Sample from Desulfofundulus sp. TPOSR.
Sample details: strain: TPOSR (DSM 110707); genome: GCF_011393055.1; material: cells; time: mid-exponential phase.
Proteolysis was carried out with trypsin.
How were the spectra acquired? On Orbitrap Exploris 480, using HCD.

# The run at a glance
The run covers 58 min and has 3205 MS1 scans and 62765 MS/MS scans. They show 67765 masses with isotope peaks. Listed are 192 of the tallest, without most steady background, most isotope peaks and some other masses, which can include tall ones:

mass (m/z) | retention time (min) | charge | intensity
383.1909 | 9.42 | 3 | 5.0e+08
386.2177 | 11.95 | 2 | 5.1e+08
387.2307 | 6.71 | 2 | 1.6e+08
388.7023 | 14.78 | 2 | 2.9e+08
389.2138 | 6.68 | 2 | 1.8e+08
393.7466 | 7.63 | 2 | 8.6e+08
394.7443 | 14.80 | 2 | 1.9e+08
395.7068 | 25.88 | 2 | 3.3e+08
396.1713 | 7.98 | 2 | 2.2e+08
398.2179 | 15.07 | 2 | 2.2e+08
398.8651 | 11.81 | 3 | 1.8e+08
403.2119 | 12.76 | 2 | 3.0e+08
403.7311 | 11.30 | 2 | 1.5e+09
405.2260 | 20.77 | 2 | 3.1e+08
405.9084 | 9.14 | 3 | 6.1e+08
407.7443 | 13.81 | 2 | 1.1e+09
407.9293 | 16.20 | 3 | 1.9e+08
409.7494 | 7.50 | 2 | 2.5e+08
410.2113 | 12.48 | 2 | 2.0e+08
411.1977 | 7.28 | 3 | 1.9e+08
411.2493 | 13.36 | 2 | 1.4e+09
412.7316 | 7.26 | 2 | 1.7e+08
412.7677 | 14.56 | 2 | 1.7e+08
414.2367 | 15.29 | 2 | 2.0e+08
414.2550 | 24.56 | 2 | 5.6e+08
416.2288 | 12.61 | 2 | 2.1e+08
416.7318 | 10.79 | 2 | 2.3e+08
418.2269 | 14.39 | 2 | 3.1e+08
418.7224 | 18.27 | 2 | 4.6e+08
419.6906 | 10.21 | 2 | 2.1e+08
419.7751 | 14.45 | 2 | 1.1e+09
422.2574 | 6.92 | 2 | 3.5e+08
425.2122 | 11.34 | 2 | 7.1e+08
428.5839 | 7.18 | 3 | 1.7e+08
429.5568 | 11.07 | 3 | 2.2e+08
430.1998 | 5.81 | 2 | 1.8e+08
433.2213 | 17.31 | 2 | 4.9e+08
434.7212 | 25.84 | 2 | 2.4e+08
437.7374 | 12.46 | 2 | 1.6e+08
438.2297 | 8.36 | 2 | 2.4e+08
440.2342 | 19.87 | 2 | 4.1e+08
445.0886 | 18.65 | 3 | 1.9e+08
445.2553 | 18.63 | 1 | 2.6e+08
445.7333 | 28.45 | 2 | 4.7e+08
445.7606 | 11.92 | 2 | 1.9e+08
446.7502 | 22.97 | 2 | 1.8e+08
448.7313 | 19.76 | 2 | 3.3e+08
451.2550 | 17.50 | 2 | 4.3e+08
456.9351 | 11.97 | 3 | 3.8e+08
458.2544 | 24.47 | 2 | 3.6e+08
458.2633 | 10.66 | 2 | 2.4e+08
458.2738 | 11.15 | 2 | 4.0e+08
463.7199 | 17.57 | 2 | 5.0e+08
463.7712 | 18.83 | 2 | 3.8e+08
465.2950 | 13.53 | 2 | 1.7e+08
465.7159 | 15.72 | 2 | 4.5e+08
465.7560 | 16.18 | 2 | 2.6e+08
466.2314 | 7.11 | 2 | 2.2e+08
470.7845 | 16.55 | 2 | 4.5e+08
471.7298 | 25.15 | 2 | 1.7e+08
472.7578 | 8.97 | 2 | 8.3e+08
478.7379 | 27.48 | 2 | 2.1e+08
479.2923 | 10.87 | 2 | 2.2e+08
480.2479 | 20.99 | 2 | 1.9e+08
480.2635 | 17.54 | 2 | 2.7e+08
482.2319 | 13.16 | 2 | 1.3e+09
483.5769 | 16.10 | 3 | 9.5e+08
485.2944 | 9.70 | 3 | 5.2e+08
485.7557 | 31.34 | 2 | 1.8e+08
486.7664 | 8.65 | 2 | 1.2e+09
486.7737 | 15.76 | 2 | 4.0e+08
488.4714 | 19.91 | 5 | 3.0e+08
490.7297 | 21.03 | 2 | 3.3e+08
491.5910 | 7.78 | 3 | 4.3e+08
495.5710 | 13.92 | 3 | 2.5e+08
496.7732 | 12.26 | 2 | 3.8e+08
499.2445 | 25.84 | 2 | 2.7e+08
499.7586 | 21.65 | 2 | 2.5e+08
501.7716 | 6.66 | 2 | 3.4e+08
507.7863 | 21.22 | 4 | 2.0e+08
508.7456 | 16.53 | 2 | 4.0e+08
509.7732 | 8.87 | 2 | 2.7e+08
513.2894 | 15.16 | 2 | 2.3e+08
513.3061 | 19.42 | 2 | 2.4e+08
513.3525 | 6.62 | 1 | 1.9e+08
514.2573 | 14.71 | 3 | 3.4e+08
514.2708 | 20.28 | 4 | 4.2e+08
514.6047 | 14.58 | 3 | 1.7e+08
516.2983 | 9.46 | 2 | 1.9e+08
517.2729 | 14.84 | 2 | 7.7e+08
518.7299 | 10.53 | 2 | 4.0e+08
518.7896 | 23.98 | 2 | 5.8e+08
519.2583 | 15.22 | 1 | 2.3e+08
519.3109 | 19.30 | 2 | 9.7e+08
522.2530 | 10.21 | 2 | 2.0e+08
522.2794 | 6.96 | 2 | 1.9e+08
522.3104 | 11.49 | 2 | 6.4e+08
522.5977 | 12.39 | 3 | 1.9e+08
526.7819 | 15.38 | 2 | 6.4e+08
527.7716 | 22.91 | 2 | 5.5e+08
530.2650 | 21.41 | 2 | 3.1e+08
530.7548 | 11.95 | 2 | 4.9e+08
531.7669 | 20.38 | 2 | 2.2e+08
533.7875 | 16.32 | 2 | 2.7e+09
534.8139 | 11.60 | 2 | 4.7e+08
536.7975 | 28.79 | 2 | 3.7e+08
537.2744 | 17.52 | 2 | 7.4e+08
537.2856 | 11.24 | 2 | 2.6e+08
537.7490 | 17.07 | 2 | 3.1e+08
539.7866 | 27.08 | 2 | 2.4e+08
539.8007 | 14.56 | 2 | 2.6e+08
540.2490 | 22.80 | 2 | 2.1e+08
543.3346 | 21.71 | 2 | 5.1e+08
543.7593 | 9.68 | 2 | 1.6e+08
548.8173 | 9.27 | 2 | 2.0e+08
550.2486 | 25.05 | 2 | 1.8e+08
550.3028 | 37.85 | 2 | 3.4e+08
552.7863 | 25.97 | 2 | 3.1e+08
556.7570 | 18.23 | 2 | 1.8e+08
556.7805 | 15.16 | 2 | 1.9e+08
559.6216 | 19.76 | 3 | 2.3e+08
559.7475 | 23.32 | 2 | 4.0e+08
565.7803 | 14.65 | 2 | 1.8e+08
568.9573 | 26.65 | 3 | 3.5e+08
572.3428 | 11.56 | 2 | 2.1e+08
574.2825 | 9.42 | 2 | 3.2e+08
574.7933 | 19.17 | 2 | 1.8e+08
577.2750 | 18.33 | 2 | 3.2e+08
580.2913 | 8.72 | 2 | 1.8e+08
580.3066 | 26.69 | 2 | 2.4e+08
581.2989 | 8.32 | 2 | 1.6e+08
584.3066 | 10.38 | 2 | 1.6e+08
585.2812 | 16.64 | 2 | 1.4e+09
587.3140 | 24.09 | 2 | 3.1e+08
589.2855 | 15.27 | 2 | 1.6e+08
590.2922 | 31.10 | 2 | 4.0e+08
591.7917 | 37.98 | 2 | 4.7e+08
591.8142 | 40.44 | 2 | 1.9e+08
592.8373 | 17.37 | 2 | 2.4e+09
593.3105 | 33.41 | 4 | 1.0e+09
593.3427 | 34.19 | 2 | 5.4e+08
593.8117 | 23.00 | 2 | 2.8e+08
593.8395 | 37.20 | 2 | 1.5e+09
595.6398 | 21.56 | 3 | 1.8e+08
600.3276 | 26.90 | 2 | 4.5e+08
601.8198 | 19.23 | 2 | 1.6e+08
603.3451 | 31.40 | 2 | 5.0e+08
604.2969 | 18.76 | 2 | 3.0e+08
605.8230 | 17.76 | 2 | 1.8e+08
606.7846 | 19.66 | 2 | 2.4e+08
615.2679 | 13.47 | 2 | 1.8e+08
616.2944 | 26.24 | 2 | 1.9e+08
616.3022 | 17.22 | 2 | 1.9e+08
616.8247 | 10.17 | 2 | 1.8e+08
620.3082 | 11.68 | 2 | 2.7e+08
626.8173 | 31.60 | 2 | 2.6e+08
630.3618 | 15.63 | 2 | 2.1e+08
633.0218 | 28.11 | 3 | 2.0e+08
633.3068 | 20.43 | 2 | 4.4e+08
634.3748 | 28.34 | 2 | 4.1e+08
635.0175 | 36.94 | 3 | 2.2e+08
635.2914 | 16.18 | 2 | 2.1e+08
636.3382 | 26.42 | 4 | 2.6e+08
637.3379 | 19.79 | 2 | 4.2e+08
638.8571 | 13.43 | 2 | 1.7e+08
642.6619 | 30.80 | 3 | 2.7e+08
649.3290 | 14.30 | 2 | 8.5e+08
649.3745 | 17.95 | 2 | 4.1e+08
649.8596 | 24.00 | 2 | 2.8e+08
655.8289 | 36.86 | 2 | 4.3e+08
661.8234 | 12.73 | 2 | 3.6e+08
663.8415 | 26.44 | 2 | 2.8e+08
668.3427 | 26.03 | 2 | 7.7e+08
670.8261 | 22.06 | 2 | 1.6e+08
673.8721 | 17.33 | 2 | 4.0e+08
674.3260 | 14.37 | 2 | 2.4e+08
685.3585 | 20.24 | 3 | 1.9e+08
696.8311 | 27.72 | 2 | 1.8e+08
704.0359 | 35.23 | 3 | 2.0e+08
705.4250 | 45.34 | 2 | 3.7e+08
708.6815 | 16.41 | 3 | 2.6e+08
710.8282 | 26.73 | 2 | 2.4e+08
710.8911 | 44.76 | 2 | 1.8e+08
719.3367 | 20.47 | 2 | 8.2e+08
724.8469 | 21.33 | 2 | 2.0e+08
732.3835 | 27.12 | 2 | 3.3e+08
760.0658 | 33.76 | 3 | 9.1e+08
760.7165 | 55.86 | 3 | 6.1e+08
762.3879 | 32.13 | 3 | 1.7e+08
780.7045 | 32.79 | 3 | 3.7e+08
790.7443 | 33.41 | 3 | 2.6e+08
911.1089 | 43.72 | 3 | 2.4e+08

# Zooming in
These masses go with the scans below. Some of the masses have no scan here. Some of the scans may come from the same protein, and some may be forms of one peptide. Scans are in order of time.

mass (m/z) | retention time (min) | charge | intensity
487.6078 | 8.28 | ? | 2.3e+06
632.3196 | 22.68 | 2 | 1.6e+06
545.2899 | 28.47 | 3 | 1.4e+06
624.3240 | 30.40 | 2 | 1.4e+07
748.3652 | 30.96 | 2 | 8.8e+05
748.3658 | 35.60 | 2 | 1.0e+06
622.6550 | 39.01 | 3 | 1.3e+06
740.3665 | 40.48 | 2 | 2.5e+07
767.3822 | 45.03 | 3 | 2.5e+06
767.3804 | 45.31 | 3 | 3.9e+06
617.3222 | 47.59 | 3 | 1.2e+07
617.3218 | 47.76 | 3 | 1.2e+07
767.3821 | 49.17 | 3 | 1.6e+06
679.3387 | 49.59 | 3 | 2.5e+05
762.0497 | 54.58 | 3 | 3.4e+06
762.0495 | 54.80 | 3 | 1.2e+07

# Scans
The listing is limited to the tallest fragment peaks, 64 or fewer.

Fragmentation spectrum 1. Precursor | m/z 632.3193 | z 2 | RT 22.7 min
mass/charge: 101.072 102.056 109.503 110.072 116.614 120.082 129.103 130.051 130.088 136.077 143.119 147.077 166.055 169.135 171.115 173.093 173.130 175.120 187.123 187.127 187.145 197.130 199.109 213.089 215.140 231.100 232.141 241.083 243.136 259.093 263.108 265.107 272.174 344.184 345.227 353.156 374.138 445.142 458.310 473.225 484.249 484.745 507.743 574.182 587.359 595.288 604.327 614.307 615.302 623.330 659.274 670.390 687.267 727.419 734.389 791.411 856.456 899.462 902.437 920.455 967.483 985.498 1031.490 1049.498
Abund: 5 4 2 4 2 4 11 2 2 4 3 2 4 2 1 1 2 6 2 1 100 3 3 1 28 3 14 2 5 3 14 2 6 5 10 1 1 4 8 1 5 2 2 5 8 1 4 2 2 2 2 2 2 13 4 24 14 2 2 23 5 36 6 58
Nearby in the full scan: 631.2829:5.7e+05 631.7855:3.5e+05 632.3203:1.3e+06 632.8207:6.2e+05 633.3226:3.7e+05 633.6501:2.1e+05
Top hit: TIEEGM(ox)ELLGR
Confidence: near certain, 99%
From: NAD(P)-dependent iron-only hydrogenase catalytic subunit (SAMN02745219_02958, A0A1M6KRP4, Desulfofundulus thermosubterraneus)
Annotation:
* 175.120 = y1 +R
* 232.141 = y2 +G
* 345.227 = y3 +L
* 458.310 = y4 +L
* 587.359 = y5 +E
* 734.389 = y6 +M(ox)
* 791.411 = y7 +G
* 920.455 = y8 +E
* 1049.498 = y9 +E
* 215.140 = b2 +TI
* 344.184 = b3 +E
* 473.225 = b4 +E
* 670.390 = y6-CH4SO
* 856.456 = y8-CH4SO
* 902.437 = y8-H2O
* 985.498 = y9-CH4SO
* 1031.490 = y9-H2O
* 197.130 = b2-H2O
* 659.274 = b6-H2O
* 187.145 = a2
* 143.119 = int. LG-CO
* 171.115 = int. LG
* 231.100 = int. EE-CO
* 241.083 = int. EE-H2O
* 243.136 = int. IE
* 259.093 = int. EE
* 102.056 = immonium E

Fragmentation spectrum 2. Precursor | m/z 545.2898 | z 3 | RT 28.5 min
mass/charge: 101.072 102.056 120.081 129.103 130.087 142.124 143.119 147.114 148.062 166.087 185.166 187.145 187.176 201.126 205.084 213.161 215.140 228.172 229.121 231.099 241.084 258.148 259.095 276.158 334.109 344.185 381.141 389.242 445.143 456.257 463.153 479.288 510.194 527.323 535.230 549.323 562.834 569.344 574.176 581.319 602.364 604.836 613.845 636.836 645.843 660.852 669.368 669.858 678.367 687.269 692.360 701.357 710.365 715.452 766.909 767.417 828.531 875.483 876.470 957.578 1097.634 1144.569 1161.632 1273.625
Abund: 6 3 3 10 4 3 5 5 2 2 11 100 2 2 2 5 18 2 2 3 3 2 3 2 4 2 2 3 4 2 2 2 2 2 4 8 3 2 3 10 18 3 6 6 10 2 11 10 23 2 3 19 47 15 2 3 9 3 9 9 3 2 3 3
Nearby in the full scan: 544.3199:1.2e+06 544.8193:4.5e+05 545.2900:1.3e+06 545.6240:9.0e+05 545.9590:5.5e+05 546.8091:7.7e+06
Against scan 1, this peptide measures about 370.22 Da heavier. Recurring here: scan 1's b2 and b3. Shifted by that mass: that scan's y2 to 602.364 (y5 here), y3 to 715.452 (y6 here), y4 to 828.531 (y7 here), y5 to 957.578 (y8 here), y7 to 1161.632 (y10 here).
Top hit: TIEEGM(ox)ELLGRLEK
Confidence: near certain, 99%
From: NAD(P)-dependent iron-only hydrogenase catalytic subunit (SAMN02745219_02958, A0A1M6KRP4, Desulfofundulus thermosubterraneus)
Annotation:
* 147.114 = y1 +K
* 276.158 = y2 +E
* 389.242 = y3 +L
* 602.364 = y5 +GR
* 715.452 = y6 +L
* 828.531 = y7 +L
* 957.578 = y8 +E
* 479.288 = y8++
* 1161.632 = y10 +GM(ox)
* 581.319 = y10++
* 645.843 = y11++ +E
* 710.365 = y12++ +E
* 766.909 = y13++ +I
* 215.140 = b2 +TI
* 344.185 = b3 +E
* 129.103 = y1-H2O
* 130.087 = y1-NH3
* 258.148 = y2-H2O
* 1097.634 = y10-CH4SO
* 549.323 = y10-CH4SO++
* 613.845 = y11-CH4SO++
* 636.836 = y11-H2O++
* 678.367 = y12-CH4SO++
* 701.357 = y12-H2O++
* 187.145 = a2
* 231.099 = int. EE-CO
* 241.084 = int. EE-H2O
* 259.095 = int. EE
* 334.109 = int. EGM(ox)
* 456.257 = int. GRLE
* 463.153 = int. EEGM(ox)
* 102.056 = immonium E
* 767.417 = y13++ iso1

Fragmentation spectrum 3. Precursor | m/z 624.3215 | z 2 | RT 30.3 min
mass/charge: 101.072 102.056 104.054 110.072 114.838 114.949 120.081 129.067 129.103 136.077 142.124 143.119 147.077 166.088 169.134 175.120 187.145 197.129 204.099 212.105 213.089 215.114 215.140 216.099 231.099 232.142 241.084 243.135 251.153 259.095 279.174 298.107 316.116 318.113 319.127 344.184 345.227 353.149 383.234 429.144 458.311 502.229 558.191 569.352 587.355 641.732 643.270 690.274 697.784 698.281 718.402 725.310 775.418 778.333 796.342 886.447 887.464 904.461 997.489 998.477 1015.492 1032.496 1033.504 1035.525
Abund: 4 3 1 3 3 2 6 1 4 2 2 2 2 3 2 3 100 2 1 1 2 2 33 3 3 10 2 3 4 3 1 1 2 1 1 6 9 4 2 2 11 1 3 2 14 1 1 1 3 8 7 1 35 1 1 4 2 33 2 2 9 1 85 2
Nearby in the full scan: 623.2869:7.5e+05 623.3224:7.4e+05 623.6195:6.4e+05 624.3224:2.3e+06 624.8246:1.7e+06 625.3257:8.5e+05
Compared with scan 1, the neutral mass is about 16.00 Da lighter. Shared peaks include that scan's b2, b3, y1, y2, y3, y4 and y5. Moved by the same mass: scan 1's y6 to 718.402, y7 to 775.418, y8 to 904.461, y9 to 1033.504.
Top hit: TIEEGMELLGR
Confidence: near certain, 99%
From: NAD(P)-dependent iron-only hydrogenase catalytic subunit (SAMN02745219_02958, A0A1M6KRP4, Desulfofundulus thermosubterraneus)
Annotation:
* 175.120 = y1 +R
* 232.142 = y2 +G
* 345.227 = y3 +L
* 458.311 = y4 +L
* 587.355 = y5 +E
* 718.402 = y6 +M
* 775.418 = y7 +G
* 904.461 = y8 +E
* 1033.504 = y9 +E
* 215.140 = b2 +TI
* 344.184 = b3 +E
* 215.114 = y2-NH3
* 886.447 = y8-H2O
* 1015.492 = y9-H2O
* 197.129 = b2-H2O
* 187.145 = a2
* 231.099 = int. EE-CO
* 241.084 = int. EE-H2O
* 243.135 = int. IE
* 259.095 = int. EE
* 298.107 = int. EEG-H2O
* 316.116 = int. EEG
* 318.113 = int. EGM
* 102.056 = immonium E
* 104.054 = immonium M

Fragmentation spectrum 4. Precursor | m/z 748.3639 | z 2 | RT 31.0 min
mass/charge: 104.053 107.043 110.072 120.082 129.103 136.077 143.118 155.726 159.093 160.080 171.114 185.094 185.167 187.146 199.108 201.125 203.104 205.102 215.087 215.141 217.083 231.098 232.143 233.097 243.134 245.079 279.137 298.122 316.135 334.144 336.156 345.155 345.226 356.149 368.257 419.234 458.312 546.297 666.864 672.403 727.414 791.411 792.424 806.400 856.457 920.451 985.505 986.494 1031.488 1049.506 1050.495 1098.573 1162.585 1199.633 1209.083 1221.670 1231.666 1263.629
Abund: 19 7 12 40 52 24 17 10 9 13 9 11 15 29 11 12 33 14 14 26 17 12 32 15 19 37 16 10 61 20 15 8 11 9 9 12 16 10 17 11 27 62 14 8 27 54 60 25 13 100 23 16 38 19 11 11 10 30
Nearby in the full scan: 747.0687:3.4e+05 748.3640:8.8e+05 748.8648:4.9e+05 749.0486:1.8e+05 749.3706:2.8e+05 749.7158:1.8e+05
Compared with scan 1, this peptide measures about 232.09 Da heavier. Recurring here: that scan's y2, y3, y4, y7, y8 and y9.
Top hit: MTTIEEGM(ox)ELLGR
Confidence: near certain, 99%
From: NAD(P)-dependent iron-only hydrogenase catalytic subunit (SAMN02745219_02958, A0A1M6KRP4, Desulfofundulus thermosubterraneus)
Annotation:
* 232.143 = y2 +GR
* 345.226 = y3 +L
* 458.312 = y4 +L
* 791.411 = y7 +GM(ox)E
* 920.451 = y8 +E
* 1049.506 = y9 +E
* 1162.585 = y10 +I
* 1263.629 = y11 +T
* 233.097 = b2 +MT
* 334.144 = b3 +T
* 727.414 = y7-CH4SO
* 856.457 = y8-CH4SO
* 985.505 = y9-CH4SO
* 1031.488 = y9-H2O
* 1199.633 = y11-CH4SO
* 215.087 = b2-H2O
* 316.135 = b3-H2O
* 205.102 = a2
* 104.053 = immonium M

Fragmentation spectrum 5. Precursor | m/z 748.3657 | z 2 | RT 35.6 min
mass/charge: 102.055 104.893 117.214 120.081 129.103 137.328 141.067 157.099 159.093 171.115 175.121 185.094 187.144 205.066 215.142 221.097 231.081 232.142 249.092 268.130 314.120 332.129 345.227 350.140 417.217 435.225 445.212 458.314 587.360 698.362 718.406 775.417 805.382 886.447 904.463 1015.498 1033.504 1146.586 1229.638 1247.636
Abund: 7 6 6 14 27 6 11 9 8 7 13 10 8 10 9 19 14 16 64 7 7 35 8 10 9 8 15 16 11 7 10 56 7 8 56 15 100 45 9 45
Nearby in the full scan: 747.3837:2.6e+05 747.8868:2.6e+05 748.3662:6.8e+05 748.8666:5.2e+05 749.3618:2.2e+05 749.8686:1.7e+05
Same precursor as scan 4, but 5 min later. A modification may sit on another residue here, which would move the fragments between the two sites. Shared peaks include that scan's y2, y3 and y4.
Top hit: M(ox)TTIEEGMELLGR
Confidence: near certain, 99%
From: NAD(P)-dependent iron-only hydrogenase catalytic subunit (SAMN02745219_02958, A0A1M6KRP4, Desulfofundulus thermosubterraneus)
Annotation:
* 175.121 = y1 +R
* 232.142 = y2 +G
* 345.227 = y3 +L
* 458.314 = y4 +L
* 587.360 = y5 +E
* 718.406 = y6 +M
* 775.417 = y7 +G
* 904.463 = y8 +E
* 1033.504 = y9 +E
* 1146.586 = y10 +I
* 1247.636 = y11 +T
* 249.092 = b2 +M(ox)T
* 350.140 = b3 +T
* 886.447 = y8-H2O
* 1015.498 = y9-H2O
* 1229.638 = y11-H2O
* 185.094 = b2-CH4SO
* 231.081 = b2-H2O
* 332.129 = b3-H2O
* 445.212 = b4-H2O
* 221.097 = a2
* 171.115 = int. LG
* 187.144 = int. TI-CO
* 215.142 = int. TI
* 102.055 = immonium E

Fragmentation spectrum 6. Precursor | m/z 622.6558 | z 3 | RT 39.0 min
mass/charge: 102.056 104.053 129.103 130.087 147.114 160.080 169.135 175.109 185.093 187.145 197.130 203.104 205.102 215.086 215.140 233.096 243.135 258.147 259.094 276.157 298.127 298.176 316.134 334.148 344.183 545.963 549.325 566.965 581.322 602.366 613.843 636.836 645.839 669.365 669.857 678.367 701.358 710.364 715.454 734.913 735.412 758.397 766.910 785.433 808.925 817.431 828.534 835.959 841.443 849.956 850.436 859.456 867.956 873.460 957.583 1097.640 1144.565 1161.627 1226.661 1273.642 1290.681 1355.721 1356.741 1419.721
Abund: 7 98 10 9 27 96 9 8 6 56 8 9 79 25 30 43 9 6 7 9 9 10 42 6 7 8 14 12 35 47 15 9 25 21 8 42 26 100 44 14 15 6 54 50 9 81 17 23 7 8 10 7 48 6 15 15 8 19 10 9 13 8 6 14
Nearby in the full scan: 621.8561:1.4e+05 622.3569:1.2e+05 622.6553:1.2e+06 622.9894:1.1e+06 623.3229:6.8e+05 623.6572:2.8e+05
Against scan 2, this peptide measures about 232.10 Da heavier. Shared peaks include scan 2's y6, y7, y8, y10, y10++, y11++, y12++ and y13++.
Top hit: MTTIEEGM(ox)ELLGRLEK
Confidence: near certain, 99%
From: NAD(P)-dependent iron-only hydrogenase catalytic subunit (SAMN02745219_02958, A0A1M6KRP4, Desulfofundulus thermosubterraneus)
Annotation:
* 147.114 = y1 +K
* 276.157 = y2 +E
* 602.366 = y5 +GRL
* 715.454 = y6 +L
* 828.534 = y7 +L
* 957.583 = y8 +E
* 1161.627 = y10 +GM(ox)
* 581.322 = y10++
* 1290.681 = y11 +E
* 645.839 = y11++
* 1419.721 = y12 +E
* 710.364 = y12++
* 766.910 = y13++ +I
* 817.431 = y14++ +T
* 867.956 = y15++ +T
* 233.096 = b2 +MT
* 334.148 = b3 +T
* 129.103 = y1-H2O
* 130.087 = y1-NH3
* 258.147 = y2-H2O
* 1097.640 = y10-CH4SO
* 549.325 = y10-CH4SO++
* 1273.642 = y11-NH3
* 613.843 = y11-CH4SO++
* 636.836 = y11-H2O++
* 1355.721 = y12-CH4SO
* 678.367 = y12-CH4SO++
* 701.358 = y12-H2O++
* 734.913 = y13-CH4SO++
* 758.397 = y13-NH3++
* 785.433 = y14-CH4SO++
* 808.925 = y14-NH3++
* 835.959 = y15-CH4SO++
* 215.086 = b2-H2O
* 316.134 = b3-H2O
* 205.102 = a2
* 175.109 = int. TT-CO
* 185.093 = int. TT-H2O
* 187.145 = int. TI-CO
* 197.130 = int. TI-H2O
* 203.104 = int. TT
* 215.140 = int. TI
* 243.135 = int. IE
* 259.094 = int. EE
* 344.183 = int. TIE
* 102.056 = immonium E
* 104.053 = immonium M
* 735.412 = y13-CH4SO++ iso1

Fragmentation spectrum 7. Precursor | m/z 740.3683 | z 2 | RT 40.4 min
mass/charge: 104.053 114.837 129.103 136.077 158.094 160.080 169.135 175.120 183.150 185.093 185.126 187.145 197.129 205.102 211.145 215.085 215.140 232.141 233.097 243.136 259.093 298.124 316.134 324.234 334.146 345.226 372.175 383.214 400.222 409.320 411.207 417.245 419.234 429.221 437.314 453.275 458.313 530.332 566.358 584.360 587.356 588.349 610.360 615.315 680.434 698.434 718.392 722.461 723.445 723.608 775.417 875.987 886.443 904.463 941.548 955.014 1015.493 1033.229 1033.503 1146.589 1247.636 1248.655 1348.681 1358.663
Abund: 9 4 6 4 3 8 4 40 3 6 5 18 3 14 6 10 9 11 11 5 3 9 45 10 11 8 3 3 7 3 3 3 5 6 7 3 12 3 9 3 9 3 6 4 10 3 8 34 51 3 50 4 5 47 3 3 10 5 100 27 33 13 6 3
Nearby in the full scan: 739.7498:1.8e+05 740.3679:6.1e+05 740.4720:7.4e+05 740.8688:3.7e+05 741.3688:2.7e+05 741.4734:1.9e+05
Against scan 4, the neutral mass is about 15.99 Da lighter. Shared peaks include that scan's b2, b3, y2, y3 and y4. Shifted by that mass: that scan's y7 to 775.417, y8 to 904.463, y9 to 1033.503, y10 to 1146.589, y11 to 1247.636.
Top hit: MTTIEEGMELLGR
Confidence: near certain, 99%
From: NAD(P)-dependent iron-only hydrogenase catalytic subunit (SAMN02745219_02958, A0A1M6KRP4, Desulfofundulus thermosubterraneus)
Annotation:
* 175.120 = y1 +R
* 232.141 = y2 +G
* 345.226 = y3 +L
* 458.313 = y4 +L
* 587.356 = y5 +E
* 718.392 = y6 +M
* 775.417 = y7 +G
* 904.463 = y8 +E
* 1033.503 = y9 +E
* 1146.589 = y10 +I
* 1247.636 = y11 +T
* 1348.681 = y12 +T
* 233.097 = b2 +MT
* 334.146 = b3 +T
* 158.094 = y1-NH3
* 886.443 = y8-H2O
* 1015.493 = y9-H2O
* 615.315 = y11-H2O++
* 215.085 = b2-H2O
* 316.134 = b3-H2O
* 429.221 = b4-H2O
* 205.102 = a2
* 187.145 = int. TI-CO
* 197.129 = int. TI-H2O
* 215.140 = int. TI
* 243.136 = int. IE
* 259.093 = int. EE
* 372.175 = int. IEE
* 104.053 = immonium M

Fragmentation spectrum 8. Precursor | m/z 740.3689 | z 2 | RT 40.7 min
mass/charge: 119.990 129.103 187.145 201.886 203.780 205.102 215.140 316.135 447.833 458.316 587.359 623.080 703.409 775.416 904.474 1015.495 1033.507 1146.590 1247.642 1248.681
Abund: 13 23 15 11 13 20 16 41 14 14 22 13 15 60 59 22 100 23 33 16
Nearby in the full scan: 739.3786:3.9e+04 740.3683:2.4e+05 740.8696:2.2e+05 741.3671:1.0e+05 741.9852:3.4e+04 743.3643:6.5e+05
The same precursor as scan 7 and at about the same time. Recurring here: scan 7's y4, y5, y7, y8, y9, y10 and y11.
Top hit: MTTIEEGMELLGR
Confidence: near certain, 99%
From: NAD(P)-dependent iron-only hydrogenase catalytic subunit (SAMN02745219_02958, A0A1M6KRP4, Desulfofundulus thermosubterraneus)
Annotation:
* 458.316 = y4
* 587.359 = y5 +E
* 775.416 = y7 +GM
* 904.474 = y8 +E
* 1033.507 = y9 +E
* 1146.590 = y10 +I
* 1247.642 = y11 +T
* 1015.495 = y9-H2O
* 316.135 = b3-H2O
* 205.102 = a2
* 187.145 = int. TI-CO
* 215.140 = int. TI

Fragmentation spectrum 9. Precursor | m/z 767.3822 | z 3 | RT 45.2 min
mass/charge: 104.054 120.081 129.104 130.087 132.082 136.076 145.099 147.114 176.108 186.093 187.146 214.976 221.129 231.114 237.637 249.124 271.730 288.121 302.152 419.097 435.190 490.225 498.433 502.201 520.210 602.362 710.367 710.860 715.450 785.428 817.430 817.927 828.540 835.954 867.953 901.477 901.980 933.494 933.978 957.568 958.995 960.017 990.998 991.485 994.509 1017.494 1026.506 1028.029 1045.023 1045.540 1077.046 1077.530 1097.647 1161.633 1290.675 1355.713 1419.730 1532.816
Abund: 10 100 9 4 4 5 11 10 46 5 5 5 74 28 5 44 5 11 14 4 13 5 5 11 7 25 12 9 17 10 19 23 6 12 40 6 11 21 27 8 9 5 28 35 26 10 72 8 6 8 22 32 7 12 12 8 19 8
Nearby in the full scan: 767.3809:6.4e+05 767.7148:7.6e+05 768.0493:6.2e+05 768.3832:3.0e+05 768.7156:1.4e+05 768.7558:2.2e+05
Relative to scan 6, this peptide measures about 434.18 Da heavier. The peaks in common include that scan's y7, y8, y10, y11, y12, y12++, y14++ and y15++.
Top hit: FTADMTTIEEGM(ox)ELLGRLEK
Confidence: near certain, 99%
From: NAD(P)-dependent iron-only hydrogenase catalytic subunit (SAMN02745219_02958, A0A1M6KRP4, Desulfofundulus thermosubterraneus)
Annotation:
* 147.114 = y1 +K
* 602.362 = y5
* 715.450 = y6 +L
* 828.540 = y7 +L
* 957.568 = y8 +E
* 1161.633 = y10 +GM(ox)
* 1290.675 = y11 +E
* 1419.730 = y12 +E
* 710.367 = y12++
* 1532.816 = y13 +I
* 817.430 = y14++ +T
* 867.953 = y15++ +T
* 933.494 = y16++ +M
* 990.998 = y17++ +D
* 1026.506 = y18++ +A
* 1077.046 = y19++ +T
* 249.124 = b2 +FT
* 435.190 = b4 +AD
* 1077.530 = b19++
* 129.104 = y1-H2O
* 130.087 = y1-NH3
* 785.428 = y14-CH4SO++
* 835.954 = y15-CH4SO++
* 901.477 = y16-CH4SO++
* 958.995 = y17-CH4SO++
* 994.509 = y18-CH4SO++
* 1017.494 = y18-H2O++
* 231.114 = b2-H2O
* 302.152 = b3-H2O
* 221.129 = a2
* 288.121 = int. TAD
* 104.054 = immonium M
* 120.081 = immonium F
* 817.927 = y14++ iso1
* 901.980 = y16-CH4SO++ iso1

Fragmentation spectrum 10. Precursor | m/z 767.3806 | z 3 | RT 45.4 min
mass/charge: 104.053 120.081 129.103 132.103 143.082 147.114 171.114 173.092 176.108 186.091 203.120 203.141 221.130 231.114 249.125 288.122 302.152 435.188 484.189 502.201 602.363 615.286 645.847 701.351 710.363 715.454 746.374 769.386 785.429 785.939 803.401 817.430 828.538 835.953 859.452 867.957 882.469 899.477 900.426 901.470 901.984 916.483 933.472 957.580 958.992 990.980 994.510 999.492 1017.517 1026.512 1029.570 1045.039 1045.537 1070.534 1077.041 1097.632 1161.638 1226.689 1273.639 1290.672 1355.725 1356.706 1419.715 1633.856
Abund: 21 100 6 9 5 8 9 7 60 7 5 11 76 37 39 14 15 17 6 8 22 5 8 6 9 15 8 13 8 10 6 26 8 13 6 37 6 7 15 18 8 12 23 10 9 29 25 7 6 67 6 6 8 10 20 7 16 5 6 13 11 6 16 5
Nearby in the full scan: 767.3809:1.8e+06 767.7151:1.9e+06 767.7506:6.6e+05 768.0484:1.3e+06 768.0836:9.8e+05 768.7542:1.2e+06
The same precursor as scan 9 and at about the same time. The peaks in common include that scan's y11, y12, y12++, y14++, y15++, y17++, y18++ and y19++.
Top hit: FTADMTTIEEGM(ox)ELLGRLEK
Confidence: near certain, 99%
From: NAD(P)-dependent iron-only hydrogenase catalytic subunit (SAMN02745219_02958, A0A1M6KRP4, Desulfofundulus thermosubterraneus)
Annotation:
* 147.114 = y1 +K
* 602.363 = y5
* 715.454 = y6 +L
* 828.538 = y7 +L
* 957.580 = y8 +E
* 1161.638 = y10 +GM(ox)
* 1290.672 = y11 +E
* 645.847 = y11++
* 1419.715 = y12 +E
* 710.363 = y12++
* 1633.856 = y14 +TI
* 817.430 = y14++
* 867.957 = y15++ +T
* 933.472 = y16++ +M
* 990.980 = y17++ +D
* 1026.512 = y18++ +A
* 1077.041 = y19++ +T
* 249.125 = b2 +FT
* 435.188 = b4 +AD
* 129.103 = y1-H2O
* 1097.632 = y10-CH4SO
* 1226.689 = y11-CH4SO
* 1273.639 = y11-NH3
* 1355.725 = y12-CH4SO
* 701.351 = y12-H2O++
* 785.429 = y14-CH4SO++
* 835.953 = y15-CH4SO++
* 859.452 = y15-NH3++
* 958.992 = y17-CH4SO++
* 994.510 = y18-CH4SO++
* 1017.517 = y18-H2O++
* 1045.039 = y19-CH4SO++
* 231.114 = b2-H2O
* 302.152 = b3-H2O
* 221.130 = a2
* 171.114 = int. LG
* 173.092 = int. TA
* 288.122 = int. TAD
* 104.053 = immonium M
* 120.081 = immonium F
* 1045.537 = y19-CH4SO++ iso1

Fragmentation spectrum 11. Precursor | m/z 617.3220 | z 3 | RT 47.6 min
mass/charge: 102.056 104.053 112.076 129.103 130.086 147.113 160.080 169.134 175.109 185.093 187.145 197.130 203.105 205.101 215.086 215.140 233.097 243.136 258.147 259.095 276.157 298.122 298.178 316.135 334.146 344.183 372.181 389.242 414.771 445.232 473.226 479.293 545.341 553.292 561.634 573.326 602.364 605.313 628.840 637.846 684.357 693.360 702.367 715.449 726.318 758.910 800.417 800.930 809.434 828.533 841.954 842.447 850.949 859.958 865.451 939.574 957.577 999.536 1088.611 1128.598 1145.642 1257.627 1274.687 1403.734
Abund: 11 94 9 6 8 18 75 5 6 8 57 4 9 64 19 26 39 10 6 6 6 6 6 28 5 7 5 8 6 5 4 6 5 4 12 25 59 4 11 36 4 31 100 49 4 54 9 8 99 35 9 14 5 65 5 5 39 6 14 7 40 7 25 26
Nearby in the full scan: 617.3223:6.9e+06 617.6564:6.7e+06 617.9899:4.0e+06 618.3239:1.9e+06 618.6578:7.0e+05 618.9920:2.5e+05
Relative to scan 6, the neutral mass is about 16.00 Da lighter. Shared peaks include that scan's b2, b3, y1, y2, y5, y6, y7 and y8. Moved by the same mass, divided by the ion's charge: that scan's y10 to 1145.642, y10++ to 573.326, y11 to 1274.687, y11++ to 637.846, y12 to 1403.734.
Top hit: MTTIEEGMELLGRLEK
Confidence: near certain, 99%
From: NAD(P)-dependent iron-only hydrogenase catalytic subunit (SAMN02745219_02958, A0A1M6KRP4, Desulfofundulus thermosubterraneus)
Annotation:
* 147.113 = y1 +K
* 276.157 = y2 +E
* 389.242 = y3 +L
* 545.341 = y4 +R
* 602.364 = y5 +G
* 715.449 = y6 +L
* 828.533 = y7 +L
* 414.771 = y7++
* 957.577 = y8 +E
* 479.293 = y8++
* 1088.611 = y9 +M
* 1145.642 = y10 +G
* 573.326 = y10++
* 1274.687 = y11 +E
* 637.846 = y11++
* 1403.734 = y12 +E
* 702.367 = y12++
* 758.910 = y13++ +I
* 809.434 = y14++ +T
* 859.958 = y15++ +T
* 233.097 = b2 +MT
* 334.146 = b3 +T
* 129.103 = y1-H2O
* 130.086 = y1-NH3
* 258.147 = y2-H2O
* 939.574 = y8-H2O
* 628.840 = y11-H2O++
* 693.360 = y12-H2O++
* 850.949 = y15-H2O++
* 215.086 = b2-H2O
* 316.135 = b3-H2O
* 205.101 = a2
* 175.109 = int. TT-CO
* 185.093 = int. TT-H2O
* 187.145 = int. TI-CO
* 197.130 = int. TI-H2O
* 203.105 = int. TT
* 215.140 = int. TI
* 243.136 = int. IE
* 259.095 = int. EE
* 344.183 = int. TIE
* 372.181 = int. IEE
* 445.232 = int. TTIE
* 473.226 = int. TIEE
* 102.056 = immonium E
* 104.053 = immonium M

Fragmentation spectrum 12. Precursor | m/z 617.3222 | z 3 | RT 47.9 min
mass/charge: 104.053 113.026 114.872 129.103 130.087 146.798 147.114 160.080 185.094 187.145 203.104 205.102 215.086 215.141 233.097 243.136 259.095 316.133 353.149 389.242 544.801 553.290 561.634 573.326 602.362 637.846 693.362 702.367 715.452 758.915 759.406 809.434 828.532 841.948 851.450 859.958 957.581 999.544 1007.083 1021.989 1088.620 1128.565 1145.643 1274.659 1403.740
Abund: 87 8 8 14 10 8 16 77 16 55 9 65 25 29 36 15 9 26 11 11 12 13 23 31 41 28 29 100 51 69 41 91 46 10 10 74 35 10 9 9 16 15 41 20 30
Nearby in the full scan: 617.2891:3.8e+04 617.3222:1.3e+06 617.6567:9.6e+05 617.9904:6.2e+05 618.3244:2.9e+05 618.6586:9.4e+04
Same precursor as scan 11 and at about the same time. The peaks in common include that scan's y10, y10++, y11++, y12, y12++, y13++, y14++ and y15++.
Top hit: MTTIEEGMELLGRLEK
Confidence: near certain, 99%
From: NAD(P)-dependent iron-only hydrogenase catalytic subunit (SAMN02745219_02958, A0A1M6KRP4, Desulfofundulus thermosubterraneus)
Annotation:
* 147.114 = y1 +K
* 389.242 = y3 +LE
* 602.362 = y5 +GR
* 715.452 = y6 +L
* 828.532 = y7 +L
* 957.581 = y8 +E
* 1088.620 = y9 +M
* 1145.643 = y10 +G
* 573.326 = y10++
* 637.846 = y11++ +E
* 1403.740 = y12 +E
* 702.367 = y12++
* 758.915 = y13++ +I
* 809.434 = y14++ +T
* 859.958 = y15++ +T
* 233.097 = b2 +MT
* 129.103 = y1-H2O
* 130.087 = y1-NH3
* 693.362 = y12-H2O++
* 851.450 = y15-NH3++
* 215.086 = b2-H2O
* 316.133 = b3-H2O
* 205.102 = a2
* 185.094 = int. TT-H2O
* 187.145 = int. TI-CO
* 203.104 = int. TT
* 215.141 = int. TI
* 243.136 = int. IE
* 259.095 = int. EE
* 104.053 = immonium M

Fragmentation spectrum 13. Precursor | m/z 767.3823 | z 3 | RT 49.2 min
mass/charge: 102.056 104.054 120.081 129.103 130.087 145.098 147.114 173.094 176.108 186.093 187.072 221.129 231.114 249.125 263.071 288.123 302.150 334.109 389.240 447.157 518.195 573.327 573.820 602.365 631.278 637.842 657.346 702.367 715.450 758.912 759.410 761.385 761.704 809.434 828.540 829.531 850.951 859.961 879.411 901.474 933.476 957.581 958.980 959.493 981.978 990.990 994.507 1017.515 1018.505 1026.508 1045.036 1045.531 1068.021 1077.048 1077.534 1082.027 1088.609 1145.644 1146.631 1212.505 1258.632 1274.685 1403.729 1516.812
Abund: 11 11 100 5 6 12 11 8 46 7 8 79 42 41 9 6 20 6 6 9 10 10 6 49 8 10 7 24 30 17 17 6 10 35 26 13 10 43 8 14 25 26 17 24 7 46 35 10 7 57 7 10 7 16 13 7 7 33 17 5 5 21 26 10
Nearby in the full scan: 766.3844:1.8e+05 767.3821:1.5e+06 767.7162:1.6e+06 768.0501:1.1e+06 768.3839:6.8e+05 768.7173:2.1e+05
The same precursor as scan 9, but 4 min later. A modification may sit on another residue here, which would move the fragments between the two sites. Shared peaks include that scan's y1, y5, y6, y7, y8, y16++, y17++ and y18++.
Top hit: FTADM(ox)TTIEEGMELLGRLEK
Confidence: near certain, 99%
From: NAD(P)-dependent iron-only hydrogenase catalytic subunit (SAMN02745219_02958, A0A1M6KRP4, Desulfofundulus thermosubterraneus)
Annotation:
* 147.114 = y1 +K
* 389.240 = y3 +LE
* 602.365 = y5 +GR
* 715.450 = y6 +L
* 828.540 = y7 +L
* 957.581 = y8 +E
* 1088.609 = y9 +M
* 1145.644 = y10 +G
* 573.327 = y10++
* 1274.685 = y11 +E
* 637.842 = y11++
* 1403.729 = y12 +E
* 702.367 = y12++
* 1516.812 = y13 +I
* 758.912 = y13++
* 809.434 = y14++ +T
* 859.961 = y15++ +T
* 933.476 = y16++ +M(ox)
* 990.990 = y17++ +D
* 1026.508 = y18++ +A
* 249.125 = b2 +FT
* 1212.505 = b11
* 129.103 = y1-H2O
* 130.087 = y1-NH3
* 850.951 = y15-H2O++
* 901.474 = y16-CH4SO++
* 981.978 = y17-H2O++
* 994.507 = y18-CH4SO++
* 1017.515 = y18-H2O++
* 1068.021 = y19-H2O++
* 231.114 = b2-H2O
* 302.150 = b3-H2O
* 221.129 = a2
* 761.385 = p-H2O+++
* 761.704 = p-NH3+++
* 145.098 = int. TA-CO
* 173.094 = int. TA
* 187.072 = int. AD
* 263.071 = int. DM(ox)
* 288.123 = int. TAD
* 334.109 = int. ADM(ox)
* 447.157 = int. EEGM
* 102.056 = immonium E
* 104.054 = immonium M
* 120.081 = immonium F
* 759.410 = y13++ iso1

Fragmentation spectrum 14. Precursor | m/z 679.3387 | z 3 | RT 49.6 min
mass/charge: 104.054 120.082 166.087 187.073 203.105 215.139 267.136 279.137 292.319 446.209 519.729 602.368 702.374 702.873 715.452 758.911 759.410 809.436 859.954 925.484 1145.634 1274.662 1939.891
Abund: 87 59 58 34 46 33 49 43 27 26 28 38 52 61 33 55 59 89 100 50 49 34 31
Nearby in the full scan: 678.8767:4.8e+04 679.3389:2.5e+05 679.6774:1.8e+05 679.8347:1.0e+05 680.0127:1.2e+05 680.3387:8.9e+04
Relative to scan 12, this peptide measures about 186.05 Da heavier. Recurring here: scan 12's y5, y6, y10, y12++, y13++, y14++ and y15++. Moved by the same mass: scan 12's y9 to 1274.662 (y11 here).
Top hit: ADMTTIEEGMELLGRLEK
Confidence: very likely, 90%
From: NAD(P)-dependent iron-only hydrogenase catalytic subunit (SAMN02745219_02958, A0A1M6KRP4, Desulfofundulus thermosubterraneus)
Annotation:
* 602.368 = y5
* 715.452 = y6 +L
* 1145.634 = y10
* 1274.662 = y11 +E
* 702.374 = y12++ +E
* 758.911 = y13++ +I
* 809.436 = y14++ +T
* 859.954 = y15++ +T
* 925.484 = y16++ +M
* 187.073 = b2 +AD
* 203.105 = int. TT
* 215.139 = int. TI
* 104.054 = immonium M
* 702.873 = y12++ iso1
* 759.410 = y13++ iso1

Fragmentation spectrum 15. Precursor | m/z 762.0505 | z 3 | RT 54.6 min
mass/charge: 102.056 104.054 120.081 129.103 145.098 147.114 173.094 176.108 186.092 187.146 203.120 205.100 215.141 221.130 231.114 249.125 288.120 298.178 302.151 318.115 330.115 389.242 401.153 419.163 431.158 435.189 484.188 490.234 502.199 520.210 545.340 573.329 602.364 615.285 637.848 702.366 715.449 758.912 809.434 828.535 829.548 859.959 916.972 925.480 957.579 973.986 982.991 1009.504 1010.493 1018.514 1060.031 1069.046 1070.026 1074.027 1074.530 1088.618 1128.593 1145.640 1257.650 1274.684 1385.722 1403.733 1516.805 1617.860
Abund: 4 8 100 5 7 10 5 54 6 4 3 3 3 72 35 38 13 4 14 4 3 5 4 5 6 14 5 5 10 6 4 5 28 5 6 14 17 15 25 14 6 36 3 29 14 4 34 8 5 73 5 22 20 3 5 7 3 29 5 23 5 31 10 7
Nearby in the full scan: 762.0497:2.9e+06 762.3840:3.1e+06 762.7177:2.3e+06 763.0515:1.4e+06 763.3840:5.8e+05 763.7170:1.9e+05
Against scan 10, the neutral mass is about 15.99 Da lighter. Recurring here: scan 10's b2, b4, y1, y5, y6, y7 and y8. Shifted by that mass, divided by the ion's charge: that scan's y10 to 1145.640, y11 to 1274.684, y11++ to 637.848, y12 to 1403.733, y12++ to 702.366.
Top hit: FTADMTTIEEGMELLGRLEK
Confidence: near certain, 99%
From: NAD(P)-dependent iron-only hydrogenase catalytic subunit (SAMN02745219_02958, A0A1M6KRP4, Desulfofundulus thermosubterraneus)
Annotation:
* 147.114 = y1 +K
* 389.242 = y3 +LE
* 545.340 = y4 +R
* 602.364 = y5 +G
* 715.449 = y6 +L
* 828.535 = y7 +L
* 957.579 = y8 +E
* 1088.618 = y9 +M
* 1145.640 = y10 +G
* 573.329 = y10++
* 1274.684 = y11 +E
* 637.848 = y11++
* 1403.733 = y12 +E
* 702.366 = y12++
* 1516.805 = y13 +I
* 758.912 = y13++
* 1617.860 = y14 +T
* 809.434 = y14++
* 859.959 = y15++ +T
* 925.480 = y16++ +M
* 982.991 = y17++ +D
* 1018.514 = y18++ +A
* 1069.046 = y19++ +T
* 249.125 = b2 +FT
* 435.189 = b4 +AD
* 129.103 = y1-H2O
* 1257.650 = y11-NH3
* 1385.722 = y12-H2O
* 916.972 = y16-NH3++
* 973.986 = y17-H2O++
* 1009.504 = y18-H2O++
* 1060.031 = y19-H2O++
* 231.114 = b2-H2O
* 302.151 = b3-H2O
* 221.130 = a2
* 145.098 = int. TA-CO
* 173.094 = int. TA
* 187.146 = int. TI-CO
* 215.141 = int. TI
* 288.120 = int. TAD
* 318.115 = int. ADM
* 419.163 = int. TADM
* 102.056 = immonium E
* 104.054 = immonium M
* 120.081 = immonium F

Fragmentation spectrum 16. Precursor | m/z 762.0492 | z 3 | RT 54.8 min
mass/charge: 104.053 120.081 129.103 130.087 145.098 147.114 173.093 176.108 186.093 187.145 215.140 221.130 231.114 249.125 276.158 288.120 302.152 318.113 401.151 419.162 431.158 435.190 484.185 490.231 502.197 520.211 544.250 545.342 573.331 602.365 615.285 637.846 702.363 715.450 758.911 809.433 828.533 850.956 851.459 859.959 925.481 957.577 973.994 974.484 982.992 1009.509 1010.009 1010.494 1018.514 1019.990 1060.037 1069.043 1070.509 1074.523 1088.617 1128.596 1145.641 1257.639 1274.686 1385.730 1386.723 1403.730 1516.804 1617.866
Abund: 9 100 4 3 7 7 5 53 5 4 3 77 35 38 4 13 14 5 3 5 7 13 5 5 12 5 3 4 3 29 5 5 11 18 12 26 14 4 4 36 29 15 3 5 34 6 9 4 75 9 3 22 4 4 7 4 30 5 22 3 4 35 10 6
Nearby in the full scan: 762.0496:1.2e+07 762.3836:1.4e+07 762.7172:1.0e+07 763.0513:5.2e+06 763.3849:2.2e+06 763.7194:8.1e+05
Same precursor as scan 15 and at about the same time. The peaks in common include that scan's y13++, y14, y14++, y15++, y16++, y17++, y18++ and y19++.
Top hit: FTADMTTIEEGMELLGRLEK
Confidence: near certain, 99%
From: NAD(P)-dependent iron-only hydrogenase catalytic subunit (SAMN02745219_02958, A0A1M6KRP4, Desulfofundulus thermosubterraneus)
Annotation:
* 147.114 = y1 +K
* 276.158 = y2 +E
* 545.342 = y4 +RL
* 602.365 = y5 +G
* 715.450 = y6 +L
* 828.533 = y7 +L
* 957.577 = y8 +E
* 1088.617 = y9 +M
* 1145.641 = y10 +G
* 573.331 = y10++
* 1274.686 = y11 +E
* 637.846 = y11++
* 1403.730 = y12 +E
* 702.363 = y12++
* 1516.804 = y13 +I
* 758.911 = y13++
* 1617.866 = y14 +T
* 809.433 = y14++
* 859.959 = y15++ +T
* 925.481 = y16++ +M
* 982.992 = y17++ +D
* 1018.514 = y18++ +A
* 1069.043 = y19++ +T
* 249.125 = b2 +FT
* 435.190 = b4 +AD
* 129.103 = y1-H2O
* 130.087 = y1-NH3
* 1385.730 = y12-H2O
* 850.956 = y15-H2O++
* 973.994 = y17-H2O++
* 974.484 = y17-NH3++
* 1009.509 = y18-H2O++
* 1010.009 = y18-NH3++
* 1060.037 = y19-H2O++
* 231.114 = b2-H2O
* 302.152 = b3-H2O
* 221.130 = a2
* 145.098 = int. TA-CO
* 173.093 = int. TA
* 187.145 = int. TI-CO
* 215.140 = int. TI
* 288.120 = int. TAD
* 318.113 = int. ADM
* 419.162 = int. TADM
* 104.053 = immonium M
* 120.081 = immonium F
* 851.459 = y15-H2O++ iso1
* 1386.723 = y12-H2O iso1

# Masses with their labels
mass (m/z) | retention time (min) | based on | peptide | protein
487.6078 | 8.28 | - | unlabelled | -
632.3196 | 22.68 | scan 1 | TIEEGM(ox)ELLGR | NAD(P)-dependent iron-only hydrogenase catalytic subunit (A0A1M6KRP4)
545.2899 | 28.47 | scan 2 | TIEEGM(ox)ELLGRLEK | NAD(P)-dependent iron-only hydrogenase catalytic subunit (A0A1M6KRP4)
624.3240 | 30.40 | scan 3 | TIEEGMELLGR | NAD(P)-dependent iron-only hydrogenase catalytic subunit (A0A1M6KRP4)
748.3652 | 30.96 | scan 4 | MTTIEEGM(ox)ELLGR | NAD(P)-dependent iron-only hydrogenase catalytic subunit (A0A1M6KRP4)
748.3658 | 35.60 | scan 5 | M(ox)TTIEEGMELLGR | NAD(P)-dependent iron-only hydrogenase catalytic subunit (A0A1M6KRP4)
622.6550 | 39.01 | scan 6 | MTTIEEGM(ox)ELLGRLEK | NAD(P)-dependent iron-only hydrogenase catalytic subunit (A0A1M6KRP4)
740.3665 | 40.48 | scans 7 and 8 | MTTIEEGMELLGR | NAD(P)-dependent iron-only hydrogenase catalytic subunit (A0A1M6KRP4)
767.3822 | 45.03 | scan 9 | FTADMTTIEEGM(ox)ELLGRLEK | NAD(P)-dependent iron-only hydrogenase catalytic subunit (A0A1M6KRP4)
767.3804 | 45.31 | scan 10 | FTADMTTIEEGM(ox)ELLGRLEK | NAD(P)-dependent iron-only hydrogenase catalytic subunit (A0A1M6KRP4)
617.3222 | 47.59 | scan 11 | MTTIEEGMELLGRLEK | NAD(P)-dependent iron-only hydrogenase catalytic subunit (A0A1M6KRP4)
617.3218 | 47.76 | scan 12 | MTTIEEGMELLGRLEK | NAD(P)-dependent iron-only hydrogenase catalytic subunit (A0A1M6KRP4)
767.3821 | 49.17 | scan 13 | FTADM(ox)TTIEEGMELLGRLEK | NAD(P)-dependent iron-only hydrogenase catalytic subunit (A0A1M6KRP4)
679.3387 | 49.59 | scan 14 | ADMTTIEEGMELLGRLEK | NAD(P)-dependent iron-only hydrogenase catalytic subunit (A0A1M6KRP4)
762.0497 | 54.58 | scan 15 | FTADMTTIEEGMELLGRLEK | NAD(P)-dependent iron-only hydrogenase catalytic subunit (A0A1M6KRP4)
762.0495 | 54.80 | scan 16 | FTADMTTIEEGMELLGRLEK | NAD(P)-dependent iron-only hydrogenase catalytic subunit (A0A1M6KRP4)

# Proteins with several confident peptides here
- Scans 1, 2, 3, 4, 5, 6, 7, 8, 9, 10, 11, 12, 13, 14, 15 and 16: 6 peptides of NAD(P)-dependent iron-only hydrogenase catalytic subunit (SAMN02745219_02958, A0A1M6KRP4, Desulfofundulus thermosubterraneus). These scans cover residues 274-293 of its 678 residues.